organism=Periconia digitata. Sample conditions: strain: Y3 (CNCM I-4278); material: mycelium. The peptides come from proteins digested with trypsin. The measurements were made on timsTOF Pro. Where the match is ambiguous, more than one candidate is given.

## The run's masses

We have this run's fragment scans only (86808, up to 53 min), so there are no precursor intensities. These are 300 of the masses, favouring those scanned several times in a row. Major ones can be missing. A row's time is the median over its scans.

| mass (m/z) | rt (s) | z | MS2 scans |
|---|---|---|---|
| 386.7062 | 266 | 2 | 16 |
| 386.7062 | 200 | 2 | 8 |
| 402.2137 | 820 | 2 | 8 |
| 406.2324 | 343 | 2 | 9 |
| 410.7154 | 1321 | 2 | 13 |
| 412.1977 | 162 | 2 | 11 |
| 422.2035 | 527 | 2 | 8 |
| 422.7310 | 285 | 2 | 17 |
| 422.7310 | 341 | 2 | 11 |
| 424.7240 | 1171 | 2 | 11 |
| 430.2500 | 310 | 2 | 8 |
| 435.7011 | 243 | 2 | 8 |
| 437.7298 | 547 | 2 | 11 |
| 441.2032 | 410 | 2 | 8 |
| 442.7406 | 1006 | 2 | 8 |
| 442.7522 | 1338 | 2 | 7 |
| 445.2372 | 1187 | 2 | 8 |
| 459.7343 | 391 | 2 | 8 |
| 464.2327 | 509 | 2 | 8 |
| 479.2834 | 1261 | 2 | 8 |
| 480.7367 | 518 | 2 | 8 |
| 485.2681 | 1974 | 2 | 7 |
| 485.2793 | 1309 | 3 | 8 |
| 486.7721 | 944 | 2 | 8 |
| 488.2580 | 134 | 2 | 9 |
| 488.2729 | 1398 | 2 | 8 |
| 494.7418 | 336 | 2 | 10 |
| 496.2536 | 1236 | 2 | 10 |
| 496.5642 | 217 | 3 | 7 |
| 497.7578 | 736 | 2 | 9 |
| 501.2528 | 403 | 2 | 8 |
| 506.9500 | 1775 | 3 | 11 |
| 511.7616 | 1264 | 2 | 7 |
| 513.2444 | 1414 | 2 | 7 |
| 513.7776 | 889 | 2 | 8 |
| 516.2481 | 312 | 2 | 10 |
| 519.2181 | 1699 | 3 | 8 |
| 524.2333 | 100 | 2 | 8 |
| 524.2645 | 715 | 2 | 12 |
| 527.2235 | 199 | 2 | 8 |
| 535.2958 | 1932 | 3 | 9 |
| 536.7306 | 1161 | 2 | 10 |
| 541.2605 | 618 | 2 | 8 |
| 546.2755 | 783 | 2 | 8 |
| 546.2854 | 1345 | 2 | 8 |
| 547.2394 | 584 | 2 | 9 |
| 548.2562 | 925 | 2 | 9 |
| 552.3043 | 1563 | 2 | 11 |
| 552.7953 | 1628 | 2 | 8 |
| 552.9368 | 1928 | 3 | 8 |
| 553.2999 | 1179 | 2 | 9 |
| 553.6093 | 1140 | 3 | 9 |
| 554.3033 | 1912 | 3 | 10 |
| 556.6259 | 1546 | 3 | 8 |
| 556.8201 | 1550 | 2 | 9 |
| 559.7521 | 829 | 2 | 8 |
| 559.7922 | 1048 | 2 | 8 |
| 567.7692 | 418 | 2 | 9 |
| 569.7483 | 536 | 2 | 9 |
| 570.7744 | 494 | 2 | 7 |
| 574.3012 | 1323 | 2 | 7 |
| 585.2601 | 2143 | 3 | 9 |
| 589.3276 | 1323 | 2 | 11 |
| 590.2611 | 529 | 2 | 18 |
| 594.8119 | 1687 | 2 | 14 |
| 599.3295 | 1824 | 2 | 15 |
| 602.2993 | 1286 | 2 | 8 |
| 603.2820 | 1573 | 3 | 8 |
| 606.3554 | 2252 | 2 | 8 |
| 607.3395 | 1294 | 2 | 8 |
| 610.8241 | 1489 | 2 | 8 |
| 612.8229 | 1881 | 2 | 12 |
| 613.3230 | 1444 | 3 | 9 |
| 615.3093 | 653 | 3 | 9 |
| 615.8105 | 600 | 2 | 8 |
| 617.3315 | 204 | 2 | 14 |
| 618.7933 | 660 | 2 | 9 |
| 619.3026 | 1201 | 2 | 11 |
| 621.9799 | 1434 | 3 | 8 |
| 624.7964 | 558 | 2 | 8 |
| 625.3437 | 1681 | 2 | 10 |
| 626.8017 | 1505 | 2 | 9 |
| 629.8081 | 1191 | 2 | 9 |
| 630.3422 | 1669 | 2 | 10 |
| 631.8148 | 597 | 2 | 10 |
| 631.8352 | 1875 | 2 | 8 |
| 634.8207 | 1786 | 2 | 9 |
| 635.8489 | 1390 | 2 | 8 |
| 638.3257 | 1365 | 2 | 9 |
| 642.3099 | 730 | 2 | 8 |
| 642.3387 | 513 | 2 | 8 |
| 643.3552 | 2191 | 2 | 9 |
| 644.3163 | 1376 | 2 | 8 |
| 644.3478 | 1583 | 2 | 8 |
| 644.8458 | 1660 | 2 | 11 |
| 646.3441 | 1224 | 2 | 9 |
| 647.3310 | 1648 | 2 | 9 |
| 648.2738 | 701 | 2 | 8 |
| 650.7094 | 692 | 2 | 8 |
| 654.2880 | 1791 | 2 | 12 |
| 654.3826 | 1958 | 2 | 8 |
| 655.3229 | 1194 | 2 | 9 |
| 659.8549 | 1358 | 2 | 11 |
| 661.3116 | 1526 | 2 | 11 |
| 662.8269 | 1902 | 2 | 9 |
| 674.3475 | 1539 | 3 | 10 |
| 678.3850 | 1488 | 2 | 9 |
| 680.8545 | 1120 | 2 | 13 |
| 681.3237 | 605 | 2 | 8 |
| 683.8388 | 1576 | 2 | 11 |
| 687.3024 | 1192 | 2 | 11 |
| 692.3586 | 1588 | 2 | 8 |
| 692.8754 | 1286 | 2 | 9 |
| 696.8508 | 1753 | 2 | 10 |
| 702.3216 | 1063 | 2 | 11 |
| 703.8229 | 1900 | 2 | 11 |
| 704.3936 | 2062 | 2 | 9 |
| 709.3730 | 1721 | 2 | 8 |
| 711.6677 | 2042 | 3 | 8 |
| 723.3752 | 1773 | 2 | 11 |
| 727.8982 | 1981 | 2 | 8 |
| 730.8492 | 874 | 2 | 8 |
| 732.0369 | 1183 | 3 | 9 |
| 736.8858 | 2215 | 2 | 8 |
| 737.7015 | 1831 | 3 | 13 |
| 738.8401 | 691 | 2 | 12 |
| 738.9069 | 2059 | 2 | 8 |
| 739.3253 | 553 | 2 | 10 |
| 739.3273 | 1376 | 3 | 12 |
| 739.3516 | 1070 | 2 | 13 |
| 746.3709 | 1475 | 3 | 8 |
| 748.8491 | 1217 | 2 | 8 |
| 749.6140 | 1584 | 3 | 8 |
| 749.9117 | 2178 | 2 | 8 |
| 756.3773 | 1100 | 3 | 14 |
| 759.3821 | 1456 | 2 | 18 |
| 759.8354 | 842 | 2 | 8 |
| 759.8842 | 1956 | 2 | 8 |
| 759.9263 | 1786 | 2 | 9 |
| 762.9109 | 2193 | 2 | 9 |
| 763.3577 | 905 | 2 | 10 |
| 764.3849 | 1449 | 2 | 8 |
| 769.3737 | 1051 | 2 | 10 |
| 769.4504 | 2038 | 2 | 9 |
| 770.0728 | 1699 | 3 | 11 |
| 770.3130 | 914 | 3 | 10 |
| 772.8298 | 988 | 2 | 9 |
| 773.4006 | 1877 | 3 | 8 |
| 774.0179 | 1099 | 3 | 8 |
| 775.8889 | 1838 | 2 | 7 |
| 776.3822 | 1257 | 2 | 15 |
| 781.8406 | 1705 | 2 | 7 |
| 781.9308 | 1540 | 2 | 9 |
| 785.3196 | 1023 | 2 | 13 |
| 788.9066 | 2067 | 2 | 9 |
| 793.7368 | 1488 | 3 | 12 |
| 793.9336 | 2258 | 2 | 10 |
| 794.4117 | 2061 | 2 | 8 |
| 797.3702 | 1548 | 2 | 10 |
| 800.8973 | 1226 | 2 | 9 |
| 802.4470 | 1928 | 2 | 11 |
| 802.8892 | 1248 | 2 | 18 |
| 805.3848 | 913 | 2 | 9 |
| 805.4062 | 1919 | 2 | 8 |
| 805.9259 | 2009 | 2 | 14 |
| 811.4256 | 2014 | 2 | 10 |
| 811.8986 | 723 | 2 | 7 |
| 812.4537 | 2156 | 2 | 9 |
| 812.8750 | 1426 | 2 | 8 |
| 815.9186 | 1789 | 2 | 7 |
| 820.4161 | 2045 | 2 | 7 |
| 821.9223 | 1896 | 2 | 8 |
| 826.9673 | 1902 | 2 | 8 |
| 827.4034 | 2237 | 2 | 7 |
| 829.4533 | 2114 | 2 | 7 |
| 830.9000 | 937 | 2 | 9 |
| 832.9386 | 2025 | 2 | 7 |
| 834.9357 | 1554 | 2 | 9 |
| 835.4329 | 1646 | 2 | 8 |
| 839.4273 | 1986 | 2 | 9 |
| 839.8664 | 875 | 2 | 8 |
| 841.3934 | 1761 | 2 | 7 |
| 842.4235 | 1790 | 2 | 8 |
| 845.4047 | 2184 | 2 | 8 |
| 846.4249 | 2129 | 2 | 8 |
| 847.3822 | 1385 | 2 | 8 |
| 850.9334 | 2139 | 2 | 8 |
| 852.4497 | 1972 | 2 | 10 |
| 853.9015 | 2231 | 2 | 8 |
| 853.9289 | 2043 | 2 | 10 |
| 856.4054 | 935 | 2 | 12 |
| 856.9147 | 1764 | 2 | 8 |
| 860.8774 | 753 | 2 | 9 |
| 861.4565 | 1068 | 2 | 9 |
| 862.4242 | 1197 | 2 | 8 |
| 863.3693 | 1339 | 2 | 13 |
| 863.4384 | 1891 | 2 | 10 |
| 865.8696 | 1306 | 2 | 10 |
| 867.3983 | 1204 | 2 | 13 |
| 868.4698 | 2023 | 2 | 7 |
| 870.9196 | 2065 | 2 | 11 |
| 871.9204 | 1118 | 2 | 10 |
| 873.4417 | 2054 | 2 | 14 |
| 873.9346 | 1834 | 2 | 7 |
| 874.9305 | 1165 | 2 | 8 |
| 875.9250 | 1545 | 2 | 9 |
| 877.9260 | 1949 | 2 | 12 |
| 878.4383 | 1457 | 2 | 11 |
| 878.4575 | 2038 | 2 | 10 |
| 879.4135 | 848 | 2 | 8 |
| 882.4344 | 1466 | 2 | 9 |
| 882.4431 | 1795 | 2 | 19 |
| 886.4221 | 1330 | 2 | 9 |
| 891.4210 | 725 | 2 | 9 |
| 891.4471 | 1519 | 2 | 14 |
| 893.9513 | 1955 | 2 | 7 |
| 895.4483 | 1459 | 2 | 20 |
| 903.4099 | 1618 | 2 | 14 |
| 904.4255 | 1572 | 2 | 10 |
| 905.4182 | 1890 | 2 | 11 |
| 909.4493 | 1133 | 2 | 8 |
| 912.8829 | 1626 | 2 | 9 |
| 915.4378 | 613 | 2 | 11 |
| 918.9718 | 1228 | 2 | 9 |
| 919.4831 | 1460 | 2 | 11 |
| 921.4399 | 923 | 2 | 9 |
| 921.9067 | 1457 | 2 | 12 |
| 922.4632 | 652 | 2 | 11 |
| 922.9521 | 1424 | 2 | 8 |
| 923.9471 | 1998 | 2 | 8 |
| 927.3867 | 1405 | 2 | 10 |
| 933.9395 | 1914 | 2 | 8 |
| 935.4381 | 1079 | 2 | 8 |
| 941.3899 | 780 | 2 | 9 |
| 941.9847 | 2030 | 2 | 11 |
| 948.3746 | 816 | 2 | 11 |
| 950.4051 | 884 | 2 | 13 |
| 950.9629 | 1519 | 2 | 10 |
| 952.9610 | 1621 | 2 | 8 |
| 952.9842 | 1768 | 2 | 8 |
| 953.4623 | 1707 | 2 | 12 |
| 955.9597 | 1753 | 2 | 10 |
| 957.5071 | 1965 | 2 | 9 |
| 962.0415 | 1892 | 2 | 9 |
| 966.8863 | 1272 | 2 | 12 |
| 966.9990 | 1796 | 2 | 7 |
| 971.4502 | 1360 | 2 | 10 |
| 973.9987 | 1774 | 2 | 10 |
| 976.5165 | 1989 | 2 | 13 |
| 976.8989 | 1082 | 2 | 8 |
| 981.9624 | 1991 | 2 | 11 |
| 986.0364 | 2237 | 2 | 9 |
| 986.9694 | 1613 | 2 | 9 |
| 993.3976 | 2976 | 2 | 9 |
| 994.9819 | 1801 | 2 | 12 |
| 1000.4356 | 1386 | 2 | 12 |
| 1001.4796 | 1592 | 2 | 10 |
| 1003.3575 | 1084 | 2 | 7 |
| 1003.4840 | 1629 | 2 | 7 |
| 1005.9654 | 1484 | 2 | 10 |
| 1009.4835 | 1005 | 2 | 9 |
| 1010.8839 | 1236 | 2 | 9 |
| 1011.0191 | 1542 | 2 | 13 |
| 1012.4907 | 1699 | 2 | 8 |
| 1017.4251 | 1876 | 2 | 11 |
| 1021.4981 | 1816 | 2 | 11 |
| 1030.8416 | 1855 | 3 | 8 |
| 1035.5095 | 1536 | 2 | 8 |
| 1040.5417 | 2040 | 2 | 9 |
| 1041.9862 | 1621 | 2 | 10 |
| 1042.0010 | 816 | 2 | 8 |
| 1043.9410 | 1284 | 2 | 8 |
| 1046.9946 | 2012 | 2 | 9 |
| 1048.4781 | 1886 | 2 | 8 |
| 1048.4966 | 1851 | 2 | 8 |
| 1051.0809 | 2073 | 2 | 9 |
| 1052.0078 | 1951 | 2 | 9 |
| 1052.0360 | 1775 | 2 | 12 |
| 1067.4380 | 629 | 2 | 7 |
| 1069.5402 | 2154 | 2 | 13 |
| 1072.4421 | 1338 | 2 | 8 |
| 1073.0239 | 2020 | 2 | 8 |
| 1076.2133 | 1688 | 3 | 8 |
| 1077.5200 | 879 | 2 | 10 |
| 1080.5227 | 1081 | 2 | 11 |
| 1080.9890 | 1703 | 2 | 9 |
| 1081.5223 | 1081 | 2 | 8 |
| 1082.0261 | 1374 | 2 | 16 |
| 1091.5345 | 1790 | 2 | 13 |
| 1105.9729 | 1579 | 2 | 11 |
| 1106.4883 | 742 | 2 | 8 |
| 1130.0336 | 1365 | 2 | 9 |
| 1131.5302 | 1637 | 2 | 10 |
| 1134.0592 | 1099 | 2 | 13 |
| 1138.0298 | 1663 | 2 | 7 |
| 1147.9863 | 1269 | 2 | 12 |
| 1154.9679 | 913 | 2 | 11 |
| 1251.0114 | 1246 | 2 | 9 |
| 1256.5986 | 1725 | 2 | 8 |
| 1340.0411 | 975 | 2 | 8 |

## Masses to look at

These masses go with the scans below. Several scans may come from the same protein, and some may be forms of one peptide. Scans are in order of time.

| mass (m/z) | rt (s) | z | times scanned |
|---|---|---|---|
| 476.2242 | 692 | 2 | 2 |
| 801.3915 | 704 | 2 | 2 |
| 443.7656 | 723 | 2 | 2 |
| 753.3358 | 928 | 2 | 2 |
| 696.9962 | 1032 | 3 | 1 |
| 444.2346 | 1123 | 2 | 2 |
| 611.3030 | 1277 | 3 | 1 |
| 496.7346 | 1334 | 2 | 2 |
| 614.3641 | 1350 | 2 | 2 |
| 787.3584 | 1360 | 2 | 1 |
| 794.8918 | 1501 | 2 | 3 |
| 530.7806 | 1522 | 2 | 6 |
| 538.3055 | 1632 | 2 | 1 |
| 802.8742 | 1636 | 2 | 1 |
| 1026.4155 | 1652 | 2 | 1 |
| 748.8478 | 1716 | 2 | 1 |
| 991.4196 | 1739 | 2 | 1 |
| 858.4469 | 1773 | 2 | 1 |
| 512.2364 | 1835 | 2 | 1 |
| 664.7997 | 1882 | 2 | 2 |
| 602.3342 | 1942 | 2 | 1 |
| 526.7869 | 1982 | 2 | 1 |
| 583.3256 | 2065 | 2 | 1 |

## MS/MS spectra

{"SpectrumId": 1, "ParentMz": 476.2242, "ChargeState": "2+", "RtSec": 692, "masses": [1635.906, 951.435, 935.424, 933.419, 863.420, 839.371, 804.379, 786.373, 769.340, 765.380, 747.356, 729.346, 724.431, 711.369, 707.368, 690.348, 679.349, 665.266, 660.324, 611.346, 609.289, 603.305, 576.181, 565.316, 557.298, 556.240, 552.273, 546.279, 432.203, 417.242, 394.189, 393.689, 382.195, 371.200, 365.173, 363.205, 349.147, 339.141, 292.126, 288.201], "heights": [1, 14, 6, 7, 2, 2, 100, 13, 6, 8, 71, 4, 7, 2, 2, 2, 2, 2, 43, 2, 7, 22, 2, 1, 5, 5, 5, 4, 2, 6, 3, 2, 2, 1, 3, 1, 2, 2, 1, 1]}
Rank 1: FGSGGEEIR, 99%
Fragment assignments:
ion	m/z
y2+	288.201
b3+	292.126
b4+	349.147
y7-H2O++	365.173
y8-H2O++	393.689
y3+	417.242
y4+	546.279
y5+	603.305
y6+	660.324
y7-H2O+	729.346
y7+	747.356
y8-H2O+	786.373
y8+	804.379

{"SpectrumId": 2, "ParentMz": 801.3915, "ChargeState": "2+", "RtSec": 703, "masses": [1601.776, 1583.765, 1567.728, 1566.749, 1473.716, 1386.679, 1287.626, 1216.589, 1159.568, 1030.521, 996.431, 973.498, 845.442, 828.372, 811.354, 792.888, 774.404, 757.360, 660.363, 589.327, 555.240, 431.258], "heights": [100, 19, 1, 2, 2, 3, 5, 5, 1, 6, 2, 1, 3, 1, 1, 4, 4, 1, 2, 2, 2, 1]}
Rank 1: QSVAGEGQANASAGIGGK, 99%
Fragment assignments:
ion	m/z
y5+	431.258
b6-NH3+	555.240
y7+	589.327
y8+	660.363
y9+	774.404
parent-NH3++	792.888
b9-NH3+	811.354
b9+	828.372
y10+	845.442
y11+	973.498
b11-NH3+	996.431
y12+	1030.521
y13+	1159.568
y14+	1216.589
y15+	1287.626
y16+	1386.679
y17+	1473.716
parent+	1601.776

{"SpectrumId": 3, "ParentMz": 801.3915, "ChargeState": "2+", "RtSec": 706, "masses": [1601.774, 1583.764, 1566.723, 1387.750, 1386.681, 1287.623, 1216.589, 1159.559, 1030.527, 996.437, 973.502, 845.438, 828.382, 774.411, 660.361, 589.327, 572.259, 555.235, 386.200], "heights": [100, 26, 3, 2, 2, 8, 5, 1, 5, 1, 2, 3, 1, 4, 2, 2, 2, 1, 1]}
The same precursor as scan 2 and at about the same time. Shared peaks include scan 2's y9+, y10+, y11+, y12+, y13+, y14+, y15+ and y16+.
Rank 1: QSVAGEGQANASAGIGGK, 99%
Fragment assignments:
ion	m/z
b4+	386.200
b6-NH3+	555.235
b6+	572.259
y7+	589.327
y8+	660.361
y9+	774.411
b9+	828.382
y10+	845.438
y11+	973.502
b11-NH3+	996.437
y12+	1030.527
y13+	1159.559
y14+	1216.589
y15+	1287.623
y16+	1386.681
parent+	1601.774

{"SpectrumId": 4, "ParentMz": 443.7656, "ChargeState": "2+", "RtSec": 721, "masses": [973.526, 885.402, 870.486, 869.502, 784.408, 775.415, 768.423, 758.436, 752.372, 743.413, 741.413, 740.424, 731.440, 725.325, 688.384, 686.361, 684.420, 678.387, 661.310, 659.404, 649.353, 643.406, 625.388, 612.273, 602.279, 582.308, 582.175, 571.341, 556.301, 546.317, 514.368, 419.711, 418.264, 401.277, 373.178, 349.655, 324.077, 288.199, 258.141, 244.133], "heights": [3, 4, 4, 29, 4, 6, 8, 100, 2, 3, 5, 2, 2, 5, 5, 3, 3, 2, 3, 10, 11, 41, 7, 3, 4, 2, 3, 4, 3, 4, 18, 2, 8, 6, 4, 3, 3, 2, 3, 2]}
Rank 1: KDEIIIR, 50%; else KDEIILR, 15%
I/L variants: identical fragment masses.
Fragment assignments (top candidate):
ion	m/z
b2+	244.133
y2+	288.199
b3+	373.178
y3+	401.277
y4+	514.368
b5-NH3+	582.308
y5-H2O+	625.388
y5+	643.406
y6-H2O+	740.424
y6-NH3+	741.413
y6+	758.436

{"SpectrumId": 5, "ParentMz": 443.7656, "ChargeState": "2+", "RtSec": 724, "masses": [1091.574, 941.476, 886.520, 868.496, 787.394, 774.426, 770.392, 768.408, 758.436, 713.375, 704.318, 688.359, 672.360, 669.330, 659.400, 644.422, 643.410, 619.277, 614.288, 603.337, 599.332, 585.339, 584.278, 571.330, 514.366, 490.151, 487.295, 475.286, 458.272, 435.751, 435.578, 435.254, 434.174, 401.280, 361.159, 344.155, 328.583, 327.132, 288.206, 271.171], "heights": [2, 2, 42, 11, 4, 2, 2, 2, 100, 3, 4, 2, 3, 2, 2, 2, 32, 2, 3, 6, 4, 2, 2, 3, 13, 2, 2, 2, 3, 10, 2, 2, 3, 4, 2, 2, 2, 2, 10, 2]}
Rank 1: KDEIIIR, 70%; else KDEIILR, 20%
I/L variants: identical fragment masses.
Fragment assignments (top candidate):
ion	m/z
y2-NH3+	271.171
y2+	288.206
y3+	401.280
parent-NH3++	435.254
y4+	514.366
b5+	599.332
y5+	643.410
y6+	758.436

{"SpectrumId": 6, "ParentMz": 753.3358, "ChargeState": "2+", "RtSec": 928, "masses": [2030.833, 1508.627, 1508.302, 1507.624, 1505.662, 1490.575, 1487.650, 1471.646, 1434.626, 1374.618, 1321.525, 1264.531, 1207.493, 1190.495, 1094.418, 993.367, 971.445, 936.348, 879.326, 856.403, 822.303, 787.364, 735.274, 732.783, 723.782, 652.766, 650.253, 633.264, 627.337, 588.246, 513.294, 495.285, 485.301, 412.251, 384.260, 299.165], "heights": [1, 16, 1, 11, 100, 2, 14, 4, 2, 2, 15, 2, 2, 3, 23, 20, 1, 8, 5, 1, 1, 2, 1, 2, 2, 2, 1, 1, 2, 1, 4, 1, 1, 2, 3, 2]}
Rank 1: ALGGLTGGGGDDEGDSK, 99%
Fragment assignments:
ion	m/z
b4+	299.165
b5+	412.251
a6+	485.301
b6-H2O+	495.285
b6+	513.294
b8+	627.337
y6+	650.253
y15-NH3++	652.766
y8+	822.303
b11+	856.403
y9+	879.326
y10+	936.348
b12+	971.445
y11+	993.367
y12+	1094.418
y13-NH3+	1190.495
y13+	1207.493
y14+	1264.531
y15+	1321.525
y16+	1434.626
parent+	1505.662

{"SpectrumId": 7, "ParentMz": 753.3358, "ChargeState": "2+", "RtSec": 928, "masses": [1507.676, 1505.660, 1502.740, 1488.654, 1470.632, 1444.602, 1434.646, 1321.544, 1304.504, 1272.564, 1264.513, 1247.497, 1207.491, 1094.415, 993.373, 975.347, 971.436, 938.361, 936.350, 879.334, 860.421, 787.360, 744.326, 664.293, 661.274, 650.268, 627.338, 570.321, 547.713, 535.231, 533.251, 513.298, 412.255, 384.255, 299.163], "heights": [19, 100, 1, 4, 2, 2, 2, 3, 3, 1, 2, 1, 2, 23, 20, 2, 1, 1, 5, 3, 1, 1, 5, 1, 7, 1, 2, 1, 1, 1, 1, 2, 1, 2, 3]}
The same precursor as scan 6 and at about the same time. Recurring here: scan 6's y9+, y10+, y11+, y12+, y13+, y14+, y15+ and y16+.
Rank 1: ALGGLTGGGGDDEGDSK, 99%
Fragment assignments:
ion	m/z
a5+	384.255
b5+	412.255
b6+	513.298
y5+	535.231
y12++	547.713
b7+	570.321
b8+	627.338
y6+	650.268
y15++	661.274
parent-H2O++	744.326
y9+	879.334
y10+	936.350
b12+	971.436
y11-H2O+	975.347
y11+	993.373
y12+	1094.415
y13+	1207.491
y14-NH3+	1247.497
y14+	1264.513
y15-NH3+	1304.504
y15+	1321.544
y16+	1434.646
parent+	1505.660

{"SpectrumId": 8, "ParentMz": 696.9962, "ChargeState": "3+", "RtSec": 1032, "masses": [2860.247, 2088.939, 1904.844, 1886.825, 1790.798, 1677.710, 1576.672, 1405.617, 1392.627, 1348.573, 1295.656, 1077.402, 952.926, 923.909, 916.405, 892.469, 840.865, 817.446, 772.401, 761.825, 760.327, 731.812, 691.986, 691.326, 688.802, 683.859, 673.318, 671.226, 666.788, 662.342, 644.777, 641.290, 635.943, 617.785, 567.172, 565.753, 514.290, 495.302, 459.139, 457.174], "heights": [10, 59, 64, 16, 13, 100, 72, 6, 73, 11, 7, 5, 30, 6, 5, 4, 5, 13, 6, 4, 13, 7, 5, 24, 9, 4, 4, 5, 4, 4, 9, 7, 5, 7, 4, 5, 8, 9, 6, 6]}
Relative to scan 6, the neutral mass is about 583.31 Da heavier. Moved by the same mass: scan 6's y8+ to 1405.617 (y13+ here), y11+ to 1576.672 (y16+ here), y12+ to 1677.710 (y17+ here), y13+ to 1790.798 (y18+ here), y15+ to 1904.844 (y20+ here).
Rank 1: ALGGLTGGGGDDEGDSKGEQLR, 90%
Fragment assignments:
ion	m/z
y14++	731.812
y15++	760.327
y7+	817.446
y20++	952.926
y12+	1348.573
y13+	1405.617
y16+	1576.672
y17+	1677.710
y18+	1790.798
y20-H2O+	1886.825
y20+	1904.844

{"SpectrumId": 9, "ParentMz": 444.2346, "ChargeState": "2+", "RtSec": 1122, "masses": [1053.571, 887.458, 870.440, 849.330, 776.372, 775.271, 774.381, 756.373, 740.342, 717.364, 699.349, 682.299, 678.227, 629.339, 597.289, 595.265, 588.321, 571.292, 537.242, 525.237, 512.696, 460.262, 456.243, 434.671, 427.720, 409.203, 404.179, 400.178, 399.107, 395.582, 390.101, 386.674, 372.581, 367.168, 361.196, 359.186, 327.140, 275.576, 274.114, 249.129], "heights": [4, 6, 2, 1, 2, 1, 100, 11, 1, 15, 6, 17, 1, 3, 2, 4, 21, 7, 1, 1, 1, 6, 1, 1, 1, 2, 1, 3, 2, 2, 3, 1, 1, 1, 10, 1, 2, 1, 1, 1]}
Rank 1: LGEQVWR, 99%
Fragment assignments:
ion	m/z
y5++	359.186
y2+	361.196
y3+	460.262
y4-NH3+	571.292
y4+	588.321
y5-H2O+	699.349
y5+	717.364
y6-H2O+	756.373
y6+	774.381

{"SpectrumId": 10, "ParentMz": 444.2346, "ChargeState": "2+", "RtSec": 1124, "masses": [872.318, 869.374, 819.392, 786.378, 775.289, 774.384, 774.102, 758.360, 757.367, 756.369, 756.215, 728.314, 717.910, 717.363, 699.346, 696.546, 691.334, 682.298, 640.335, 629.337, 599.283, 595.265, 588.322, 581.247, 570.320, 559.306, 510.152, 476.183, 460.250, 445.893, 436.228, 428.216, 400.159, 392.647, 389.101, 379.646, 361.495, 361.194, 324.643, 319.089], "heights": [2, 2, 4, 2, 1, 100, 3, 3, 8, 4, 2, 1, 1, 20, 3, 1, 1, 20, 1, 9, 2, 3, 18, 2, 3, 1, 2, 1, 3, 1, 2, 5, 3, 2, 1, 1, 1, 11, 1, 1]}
Same precursor as scan 9 and at about the same time. Shared peaks include that scan's y2+, y4+, y5+ and y6+.
Rank 1: LGEQVWR, 99%
Fragment assignments:
ion	m/z
y2+	361.194
y4+	588.322
y5-H2O+	699.346
y5+	717.363
y6-H2O+	756.369
y6+	774.384

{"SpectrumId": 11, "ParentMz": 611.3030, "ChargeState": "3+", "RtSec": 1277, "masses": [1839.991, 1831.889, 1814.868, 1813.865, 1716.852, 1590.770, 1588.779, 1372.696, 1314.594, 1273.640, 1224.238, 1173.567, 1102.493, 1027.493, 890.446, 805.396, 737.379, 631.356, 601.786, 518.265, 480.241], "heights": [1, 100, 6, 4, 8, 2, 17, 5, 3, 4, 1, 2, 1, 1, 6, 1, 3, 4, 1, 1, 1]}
Rank 1: DKDTVVFHC(+57.02)VLSQQR, 99%
Fragment assignments:
ion	m/z
y4+	518.265
y5+	631.356
y12++	737.379
b7+	805.396
y7+	890.446
y8+	1027.493
b9+	1102.493
y10+	1273.640
y11+	1372.696
y13+	1588.779
parent+	1831.889

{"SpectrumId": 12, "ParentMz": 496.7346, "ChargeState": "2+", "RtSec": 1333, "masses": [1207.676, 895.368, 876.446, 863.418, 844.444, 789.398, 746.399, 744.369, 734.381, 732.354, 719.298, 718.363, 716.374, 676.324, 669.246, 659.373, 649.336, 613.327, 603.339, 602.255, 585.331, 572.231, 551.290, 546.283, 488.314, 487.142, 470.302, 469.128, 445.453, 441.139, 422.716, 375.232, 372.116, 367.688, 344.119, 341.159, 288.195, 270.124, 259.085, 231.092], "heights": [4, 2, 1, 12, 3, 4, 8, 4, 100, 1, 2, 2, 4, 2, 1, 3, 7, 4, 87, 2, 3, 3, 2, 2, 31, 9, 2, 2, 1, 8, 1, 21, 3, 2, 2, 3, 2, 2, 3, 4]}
Rank 1: EEMDISIR, 99%
Fragment assignments:
ion	m/z
a2+	231.092
b2+	259.085
y2+	288.195
y6++	367.688
b3-H2O+	372.116
y3+	375.232
y4-H2O+	470.302
b4-H2O+	487.142
y4+	488.314
y5-H2O+	585.331
y5+	603.339
y6-H2O+	716.374
y6+	734.381
y7+	863.418

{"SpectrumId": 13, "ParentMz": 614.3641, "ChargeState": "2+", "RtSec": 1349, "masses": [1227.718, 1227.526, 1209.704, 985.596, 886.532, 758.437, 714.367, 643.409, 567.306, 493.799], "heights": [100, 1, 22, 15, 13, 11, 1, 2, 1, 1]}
Rank 1: EIVKDEIIIR, 99%
Fragment assignments:
ion	m/z
b5-H2O+	567.306
y5+	643.409
b6+	714.367
y6+	758.437
y7+	886.532
y8+	985.596
parent+	1227.718

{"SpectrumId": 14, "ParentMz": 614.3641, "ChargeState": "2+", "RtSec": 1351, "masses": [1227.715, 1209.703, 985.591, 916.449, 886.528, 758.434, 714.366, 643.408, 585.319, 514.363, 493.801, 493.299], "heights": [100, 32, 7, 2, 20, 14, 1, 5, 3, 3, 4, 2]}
The same precursor as scan 13 and at about the same time. The peaks in common include that scan's b6+, y5+, y6+, y7+ and y8+.
Rank 1: EIVKDEIIIR, 99%
Fragment assignments:
ion	m/z
y8++	493.299
y4+	514.363
b5+	585.319
y5+	643.408
b6+	714.366
y6+	758.434
y7+	886.528
y8+	985.591
parent+	1227.715

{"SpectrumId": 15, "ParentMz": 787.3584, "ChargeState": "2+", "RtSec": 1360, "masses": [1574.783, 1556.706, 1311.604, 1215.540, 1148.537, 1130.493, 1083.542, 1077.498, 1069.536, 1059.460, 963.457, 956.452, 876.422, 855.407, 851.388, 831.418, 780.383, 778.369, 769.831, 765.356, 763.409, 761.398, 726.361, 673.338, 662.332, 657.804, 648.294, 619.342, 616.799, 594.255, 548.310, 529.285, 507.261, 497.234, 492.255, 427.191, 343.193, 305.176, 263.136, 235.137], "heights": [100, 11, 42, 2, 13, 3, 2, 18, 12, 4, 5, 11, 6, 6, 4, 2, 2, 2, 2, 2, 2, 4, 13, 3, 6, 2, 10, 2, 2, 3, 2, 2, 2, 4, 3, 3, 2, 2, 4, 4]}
Rank 1: YVYANSDVDELSAK, 99%
Fragment assignments:
ion	m/z
b2+	263.136
y3+	305.176
b4+	497.234
y5-H2O+	529.285
b5-NH3+	594.255
y6+	662.332
y7+	761.398
parent-H2O++	778.369
y8+	876.422
y9+	963.457
y10+	1077.498
y11+	1148.537
y12+	1311.604
Looks chimeric with: SAALYLTEPHPYGR/2 at m/z 787.90, with b4+ 343.193, y4+ 492.255, b6+ 619.342, y6+ 726.361, y7+ 855.407, y8+ 956.452, y9+ 1069.536, b10+ 1083.542

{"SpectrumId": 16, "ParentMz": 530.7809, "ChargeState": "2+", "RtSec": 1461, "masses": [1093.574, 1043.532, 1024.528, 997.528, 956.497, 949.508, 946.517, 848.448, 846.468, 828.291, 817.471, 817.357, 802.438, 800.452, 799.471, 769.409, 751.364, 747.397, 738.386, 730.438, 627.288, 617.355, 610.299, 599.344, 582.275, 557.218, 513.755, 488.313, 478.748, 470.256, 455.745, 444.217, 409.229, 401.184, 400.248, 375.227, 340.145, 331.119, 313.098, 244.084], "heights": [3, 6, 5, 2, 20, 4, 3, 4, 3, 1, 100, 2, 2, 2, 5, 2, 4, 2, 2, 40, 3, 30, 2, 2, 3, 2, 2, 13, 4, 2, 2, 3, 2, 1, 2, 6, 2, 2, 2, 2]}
Rank 1: NESLEISIR, 99%
Fragment assignments:
ion	m/z
b3+	331.119
y3+	375.227
y4+	488.313
y5-H2O+	599.344
y5+	617.355
y6+	730.438
y7-H2O+	799.471
y7-NH3+	800.452
y7+	817.471
y8+	946.517

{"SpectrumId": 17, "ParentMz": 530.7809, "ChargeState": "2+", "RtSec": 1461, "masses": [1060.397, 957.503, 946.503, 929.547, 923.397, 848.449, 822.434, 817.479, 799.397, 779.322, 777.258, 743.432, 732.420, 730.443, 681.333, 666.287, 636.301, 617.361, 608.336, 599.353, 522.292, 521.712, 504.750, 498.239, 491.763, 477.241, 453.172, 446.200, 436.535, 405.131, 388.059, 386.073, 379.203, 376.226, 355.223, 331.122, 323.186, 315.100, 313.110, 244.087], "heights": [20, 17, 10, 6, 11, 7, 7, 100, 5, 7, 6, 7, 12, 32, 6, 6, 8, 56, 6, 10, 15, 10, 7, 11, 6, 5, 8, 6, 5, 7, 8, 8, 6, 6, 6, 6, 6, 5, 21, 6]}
The same precursor as scan 16 and at about the same time. Shared peaks include that scan's b3+, y5+, y6+, y7+ and y8+.
Rank 1: NESLEISIR, 99%
Fragment assignments:
ion	m/z
b3-H2O+	313.110
b3+	331.122
y5-H2O+	599.353
y5+	617.361
y6+	730.443
y7+	817.479
y8+	946.503

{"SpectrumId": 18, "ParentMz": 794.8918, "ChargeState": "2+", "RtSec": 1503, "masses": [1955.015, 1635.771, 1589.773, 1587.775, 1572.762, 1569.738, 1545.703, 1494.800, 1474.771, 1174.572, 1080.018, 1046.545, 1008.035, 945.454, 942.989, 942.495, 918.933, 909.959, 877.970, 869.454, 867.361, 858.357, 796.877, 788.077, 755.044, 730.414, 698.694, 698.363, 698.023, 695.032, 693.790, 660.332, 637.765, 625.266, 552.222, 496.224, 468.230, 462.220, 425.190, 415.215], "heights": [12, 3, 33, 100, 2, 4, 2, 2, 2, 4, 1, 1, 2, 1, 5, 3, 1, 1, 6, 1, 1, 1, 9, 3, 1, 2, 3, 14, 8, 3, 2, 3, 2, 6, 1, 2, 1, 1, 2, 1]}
Rank 1: DTVVFHC(+57.02)VLSQQR, 25%
Fragment assignments:
ion	m/z
b4+	415.215
y6+	730.414
y9+	1174.572

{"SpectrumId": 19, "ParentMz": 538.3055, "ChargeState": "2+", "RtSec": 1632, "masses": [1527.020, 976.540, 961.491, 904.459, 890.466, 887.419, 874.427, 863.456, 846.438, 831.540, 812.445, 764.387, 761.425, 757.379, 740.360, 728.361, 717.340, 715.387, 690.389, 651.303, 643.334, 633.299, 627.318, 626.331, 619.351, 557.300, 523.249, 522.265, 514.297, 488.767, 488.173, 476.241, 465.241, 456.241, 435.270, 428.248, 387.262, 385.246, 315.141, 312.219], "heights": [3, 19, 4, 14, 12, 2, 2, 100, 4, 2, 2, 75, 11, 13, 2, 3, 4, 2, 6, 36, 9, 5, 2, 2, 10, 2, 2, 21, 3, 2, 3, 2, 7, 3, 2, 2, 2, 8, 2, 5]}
Rank 1: VLVLEGGFNK, 99%
Fragment assignments:
ion	m/z
y4+	465.241
y9++	488.767
y5+	522.265
y6-H2O+	633.299
y6+	651.303
y7+	764.387
y8-NH3+	846.438
y8+	863.456
y9+	976.540

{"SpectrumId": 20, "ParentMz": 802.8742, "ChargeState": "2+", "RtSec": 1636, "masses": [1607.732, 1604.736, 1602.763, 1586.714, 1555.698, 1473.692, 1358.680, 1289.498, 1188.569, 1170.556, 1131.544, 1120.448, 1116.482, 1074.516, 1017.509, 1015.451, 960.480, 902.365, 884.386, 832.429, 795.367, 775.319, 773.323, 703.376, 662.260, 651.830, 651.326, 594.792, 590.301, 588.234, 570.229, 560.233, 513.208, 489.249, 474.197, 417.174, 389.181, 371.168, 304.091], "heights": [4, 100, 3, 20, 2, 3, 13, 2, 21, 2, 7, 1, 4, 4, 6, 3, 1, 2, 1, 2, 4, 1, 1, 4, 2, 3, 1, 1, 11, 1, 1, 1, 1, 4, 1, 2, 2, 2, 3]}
Rank 1: MDGIGGGGQEITWQR, 99%
Fragment assignments:
ion	m/z
b3+	304.091
a4+	389.181
b4+	417.174
b5+	474.197
y3+	489.249
b6-H2O+	513.208
b7-H2O+	570.229
b7+	588.234
y4+	590.301
y11++	594.792
y12++	651.326
y5+	703.376
b9+	773.323
y6+	832.429
b10+	902.365
y7+	960.480
b11+	1015.451
y8+	1017.509
y9+	1074.516
b12+	1116.482
y10+	1131.544
y11-H2O+	1170.556
y11+	1188.569
y13+	1358.680
y14+	1473.692
parent+	1604.736

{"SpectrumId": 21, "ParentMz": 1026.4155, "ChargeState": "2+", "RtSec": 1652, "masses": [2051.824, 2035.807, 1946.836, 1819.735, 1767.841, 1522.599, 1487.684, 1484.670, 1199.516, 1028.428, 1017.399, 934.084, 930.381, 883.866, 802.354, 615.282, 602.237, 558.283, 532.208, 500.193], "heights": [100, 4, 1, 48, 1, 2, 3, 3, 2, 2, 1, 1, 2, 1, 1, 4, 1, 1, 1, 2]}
Rank 1: TMPAESDFDQEADYYNR, 90%
Fragment assignments:
ion	m/z
y4+	615.282
y7+	930.381
parent-H2O++	1017.399
y12+	1522.599
y15+	1819.735
parent+	2051.824

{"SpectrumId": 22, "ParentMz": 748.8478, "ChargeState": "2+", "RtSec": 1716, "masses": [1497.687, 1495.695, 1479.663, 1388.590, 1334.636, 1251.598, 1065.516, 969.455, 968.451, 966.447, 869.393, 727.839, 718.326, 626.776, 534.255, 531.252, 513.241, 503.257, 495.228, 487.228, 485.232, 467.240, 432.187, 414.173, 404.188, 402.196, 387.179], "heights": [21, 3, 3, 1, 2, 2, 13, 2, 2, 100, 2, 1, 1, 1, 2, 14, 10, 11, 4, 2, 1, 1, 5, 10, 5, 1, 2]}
Rank 1: GSTWVPSSELDYR, 90%
Fragment assignments:
ion	m/z
a4+	404.188
b4-H2O+	414.173
b4+	432.187
a5+	503.257
b5-H2O+	513.241
b5+	531.252
y7+	869.393
y8+	966.447
y9+	1065.516
y10+	1251.598
y11-H2O+	1334.636

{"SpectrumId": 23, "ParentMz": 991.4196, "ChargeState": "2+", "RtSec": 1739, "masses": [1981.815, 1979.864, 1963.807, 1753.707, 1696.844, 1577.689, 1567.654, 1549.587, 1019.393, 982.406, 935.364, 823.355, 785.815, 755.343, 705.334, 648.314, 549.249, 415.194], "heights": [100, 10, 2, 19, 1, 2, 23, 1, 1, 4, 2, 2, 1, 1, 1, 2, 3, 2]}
Rank 1: IDWPENDEDYGVSDEAK, 90%
Fragment assignments:
ion	m/z
b3+	415.194
y5+	549.249
y6+	648.314
y7+	705.334
b6+	755.343
parent-H2O++	982.406
y15+	1753.707
parent+	1981.815

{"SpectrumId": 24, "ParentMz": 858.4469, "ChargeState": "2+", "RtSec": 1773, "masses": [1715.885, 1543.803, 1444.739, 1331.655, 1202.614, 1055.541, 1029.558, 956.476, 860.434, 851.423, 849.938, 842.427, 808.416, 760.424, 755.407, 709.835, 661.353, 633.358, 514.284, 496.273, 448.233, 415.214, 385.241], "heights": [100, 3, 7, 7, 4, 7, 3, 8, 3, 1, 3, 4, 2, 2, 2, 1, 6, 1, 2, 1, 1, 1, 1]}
Rank 1: TAVLEFVNSGLHETAK, 99%
Fragment assignments:
ion	m/z
b4+	385.241
y4+	448.233
b5-H2O+	496.273
b5+	514.284
a6+	633.358
b6+	661.353
y7+	755.407
b7+	760.424
y8+	842.427
parent-NH3++	849.938
y9+	956.476
y10+	1055.541
y11+	1202.614
y12+	1331.655
y13+	1444.739
y14+	1543.803
parent+	1715.885

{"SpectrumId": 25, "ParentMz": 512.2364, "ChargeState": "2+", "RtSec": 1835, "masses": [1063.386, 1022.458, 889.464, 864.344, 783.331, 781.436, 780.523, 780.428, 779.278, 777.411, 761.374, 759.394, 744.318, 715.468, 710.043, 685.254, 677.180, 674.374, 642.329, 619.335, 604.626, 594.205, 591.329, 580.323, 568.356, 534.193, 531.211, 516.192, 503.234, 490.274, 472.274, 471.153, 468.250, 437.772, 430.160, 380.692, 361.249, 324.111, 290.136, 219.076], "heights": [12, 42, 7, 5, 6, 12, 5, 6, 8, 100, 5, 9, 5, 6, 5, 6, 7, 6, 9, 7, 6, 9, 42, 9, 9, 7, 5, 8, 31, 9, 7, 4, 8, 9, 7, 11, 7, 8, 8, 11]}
Rank 1: DMWTEITK, 70%
Fragment assignments:
ion	m/z
a2+	219.076
y3+	361.249
y6-NH3++	380.692
y4-H2O+	472.274
parent-H2O++	503.234
b4-H2O+	516.192
b4+	534.193
y5+	591.329
y6-H2O+	759.394
y6+	777.411

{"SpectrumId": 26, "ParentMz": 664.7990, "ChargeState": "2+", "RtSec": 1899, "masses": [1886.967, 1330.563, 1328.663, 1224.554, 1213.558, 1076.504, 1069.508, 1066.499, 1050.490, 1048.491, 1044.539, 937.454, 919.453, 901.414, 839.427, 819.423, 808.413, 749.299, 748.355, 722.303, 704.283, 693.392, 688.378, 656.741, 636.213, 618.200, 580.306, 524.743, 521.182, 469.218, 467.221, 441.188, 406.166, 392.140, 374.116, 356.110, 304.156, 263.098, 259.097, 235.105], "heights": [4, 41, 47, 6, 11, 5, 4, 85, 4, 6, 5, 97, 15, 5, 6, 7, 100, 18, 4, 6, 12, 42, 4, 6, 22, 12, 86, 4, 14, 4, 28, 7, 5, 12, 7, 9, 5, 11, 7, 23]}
Rank 1: DFEEDIIYER, 99%
Fragment assignments:
ion	m/z
a2+	235.105
b2+	263.098
y2+	304.156
EED internal	374.116
b3+	392.140
y3+	467.221
b4+	521.182
y8-H2O++	524.743
y4+	580.306
b5-H2O+	618.200
b5+	636.213
y5+	693.392
b6+	749.299
y6+	808.413
y7-H2O+	919.453
y7+	937.454
y8-H2O+	1048.491
y8+	1066.499
y9+	1213.558

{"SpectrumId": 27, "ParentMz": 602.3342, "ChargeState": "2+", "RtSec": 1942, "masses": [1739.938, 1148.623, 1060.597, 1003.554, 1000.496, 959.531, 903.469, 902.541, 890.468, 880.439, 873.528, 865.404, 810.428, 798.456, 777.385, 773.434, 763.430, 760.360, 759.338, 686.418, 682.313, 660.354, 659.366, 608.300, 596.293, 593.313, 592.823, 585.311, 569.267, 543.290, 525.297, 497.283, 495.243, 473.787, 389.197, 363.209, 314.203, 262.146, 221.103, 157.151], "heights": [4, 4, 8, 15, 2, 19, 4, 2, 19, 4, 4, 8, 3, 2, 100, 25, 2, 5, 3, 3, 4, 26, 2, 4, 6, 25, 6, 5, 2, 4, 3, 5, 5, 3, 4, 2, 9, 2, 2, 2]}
Rank 1: SLILPSVMTSR, 99%
Fragment assignments:
ion	m/z
y2+	262.146
b3+	314.203
y7++	389.197
y5+	593.313
y7-NH3+	760.360
y7+	777.385
y8+	890.468
y9+	1003.554

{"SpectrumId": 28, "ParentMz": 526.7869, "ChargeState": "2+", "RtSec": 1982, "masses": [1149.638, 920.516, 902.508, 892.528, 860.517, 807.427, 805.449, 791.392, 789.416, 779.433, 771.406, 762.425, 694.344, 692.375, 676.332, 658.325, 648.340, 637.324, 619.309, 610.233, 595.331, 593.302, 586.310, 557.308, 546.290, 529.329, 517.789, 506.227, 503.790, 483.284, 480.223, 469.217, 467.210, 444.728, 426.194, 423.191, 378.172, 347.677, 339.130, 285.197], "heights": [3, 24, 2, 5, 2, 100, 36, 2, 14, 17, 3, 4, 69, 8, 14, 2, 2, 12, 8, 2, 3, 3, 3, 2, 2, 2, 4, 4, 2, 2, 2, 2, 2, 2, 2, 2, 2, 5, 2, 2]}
Rank 1: HGDLTLGLLN, 99%
Fragment assignments:
ion	m/z
b7++	347.677
b4+	423.191
b5-H2O+	506.227
y5+	529.329
b6-H2O+	619.309
b6+	637.324
b7-H2O+	676.332
b7+	694.344
a8+	779.433
b8-H2O+	789.416
b8+	807.427
b9-H2O+	902.508
b9+	920.516

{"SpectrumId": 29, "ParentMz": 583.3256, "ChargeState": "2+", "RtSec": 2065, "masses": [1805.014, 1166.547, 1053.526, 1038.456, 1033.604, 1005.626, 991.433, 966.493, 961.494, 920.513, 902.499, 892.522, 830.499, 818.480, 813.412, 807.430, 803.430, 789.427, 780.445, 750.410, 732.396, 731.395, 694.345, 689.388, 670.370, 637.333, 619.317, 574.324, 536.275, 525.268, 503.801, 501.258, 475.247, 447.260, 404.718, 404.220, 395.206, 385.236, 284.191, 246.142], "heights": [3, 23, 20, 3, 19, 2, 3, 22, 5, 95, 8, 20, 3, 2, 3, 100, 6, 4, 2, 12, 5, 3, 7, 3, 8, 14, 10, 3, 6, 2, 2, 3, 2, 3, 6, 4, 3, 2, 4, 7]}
Relative to scan 28, the neutral mass is about 113.08 Da heavier. Moved by the same mass, divided by the ion's charge: scan 28's b4+ to 536.275 (b5+ here), b6+ to 750.410 (b7+ here), b7+ to 807.430 (b8+ here), b7++ to 404.220 (b8++ here), b8+ to 920.513 (b9+ here).
Rank 1: IHGDLTLGLLN, 99%
Fragment assignments:
ion	m/z
y2+	246.142
b8-H2O++	395.206
b8++	404.220
b5+	536.275
parent-H2O++	574.324
b6-H2O+	619.317
b6+	637.333
b7-H2O+	732.396
b7+	750.410
b8-H2O+	789.427
b8+	807.430
a9+	892.522
b9-H2O+	902.499
b9+	920.513
b10+	1033.604

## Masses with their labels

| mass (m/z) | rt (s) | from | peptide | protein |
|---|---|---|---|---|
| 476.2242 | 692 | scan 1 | FGSGGEEIR | non-specific serine/threonine protein kinase (A0A9W4UA17) |
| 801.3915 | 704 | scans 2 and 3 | QSVAGEGQANASAGIGGK | Uncharacterized protein (A0A9W4U503) |
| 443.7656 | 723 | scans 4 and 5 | KDEIIIR (I or L uncertain) | DUF8035 domain-containing protein (A0A9W4UQI3) |
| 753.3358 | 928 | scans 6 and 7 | ALGGLTGGGGDDEGDSK | Uncharacterized protein (A0A9W4U503) |
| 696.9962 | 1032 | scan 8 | ALGGLTGGGGDDEGDSKGEQLR | Uncharacterized protein (A0A9W4U503) |
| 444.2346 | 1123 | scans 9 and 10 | LGEQVWR | NAD(P)-binding protein (A0A9W4U3S2) |
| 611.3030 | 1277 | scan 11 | DKDTVVFHC(+57.02)VLSQQR | Rhodanese domain-containing protein (A0A9W4UMS6) |
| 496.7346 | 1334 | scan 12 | EEMDISIR | DUF8035 domain-containing protein (A0A9W4UQI3) |
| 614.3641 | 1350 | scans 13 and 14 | EIVKDEIIIR | DUF8035 domain-containing protein (A0A9W4UQI3) |
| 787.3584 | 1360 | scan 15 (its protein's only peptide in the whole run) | YVYANSDVDELSAK | Ketoreductase domain-containing protein (A0A9W4XE96) (rests on one peptide) |
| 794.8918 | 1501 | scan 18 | DTVVFHC(+57.02)VLSQQR (only a guess) | Rhodanese domain-containing protein (A0A9W4UMS6), if the peptide is right |
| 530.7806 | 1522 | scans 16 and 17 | NESLEISIR | DUF8035 domain-containing protein (A0A9W4UQI3) |
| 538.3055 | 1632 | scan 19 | VLVLEGGFNK | Rhodanese domain-containing protein (A0A9W4UMS6) |
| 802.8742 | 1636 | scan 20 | MDGIGGGGQEITWQR | DUF8035 domain-containing protein (A0A9W4UQI3) |
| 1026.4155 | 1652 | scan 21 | TMPAESDFDQEADYYNR | DUF8035 domain-containing protein (A0A9W4UQI3) |
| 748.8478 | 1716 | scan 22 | GSTWVPSSELDYR | Rhodanese domain-containing protein (A0A9W4UMS6) |
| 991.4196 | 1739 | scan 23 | IDWPENDEDYGVSDEAK | non-specific serine/threonine protein kinase (A0A9W4UA17) |
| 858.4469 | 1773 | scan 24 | TAVLEFVNSGLHETAK | NAD(P)-binding protein (A0A9W4U3S2) |
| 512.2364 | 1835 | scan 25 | DMWTEITK (uncertain) | DUF8035 domain-containing protein (A0A9W4UQI3), if the peptide is right |
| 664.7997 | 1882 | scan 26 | DFEEDIIYER | DUF8035 domain-containing protein (A0A9W4UQI3) |
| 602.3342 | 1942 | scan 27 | SLILPSVMTSR | non-specific serine/threonine protein kinase (A0A9W4UA17) |
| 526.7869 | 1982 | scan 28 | HGDLTLGLLN | Uncharacterized protein (A0A9W4U503) |
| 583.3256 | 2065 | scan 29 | IHGDLTLGLLN | Uncharacterized protein (A0A9W4U503) |

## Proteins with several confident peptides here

- Scans 1, 23 and 27: 3 peptides of non-specific serine/threonine protein kinase (PDIGIT_LOCUS5149, A0A9W4UA17). These scans cover residues 635-645, 1108-1124 and 1147-1155 of its 1930 residues.
- Scans 2, 3, 6, 7, 8, 28 and 29: 5 peptides of Uncharacterized protein (PDIGIT_LOCUS1531, A0A9W4U503). These scans cover residues 10-27, 183-204 and 221-231 of its 231 residues.
- Scans 5, 12, 13, 14, 16, 17, 20, 21 and 26: 7 peptides of DUF8035 domain-containing protein (PDIGIT_LOCUS14314, A0A9W4UQI3). These scans cover residues 132-139, 266-275, 337-345, 355-364, 390-406 and 439-453 of its 582 residues. Scans 4 and 25 may belong here too.
- Scans 9, 10 and 24: 2 peptides of NAD(P)-binding protein (PDIGIT_LOCUS1627, A0A9W4U3S2). These scans cover residues 159-174 and 304-310 of its 337 residues.
- Scans 11, 19 and 22: 3 peptides of Rhodanese domain-containing protein (PDIGIT_LOCUS10201, A0A9W4UMS6). These scans cover residues 95-107, 117-131 and 179-188 of its 212 residues. Scan 18 may belong here too.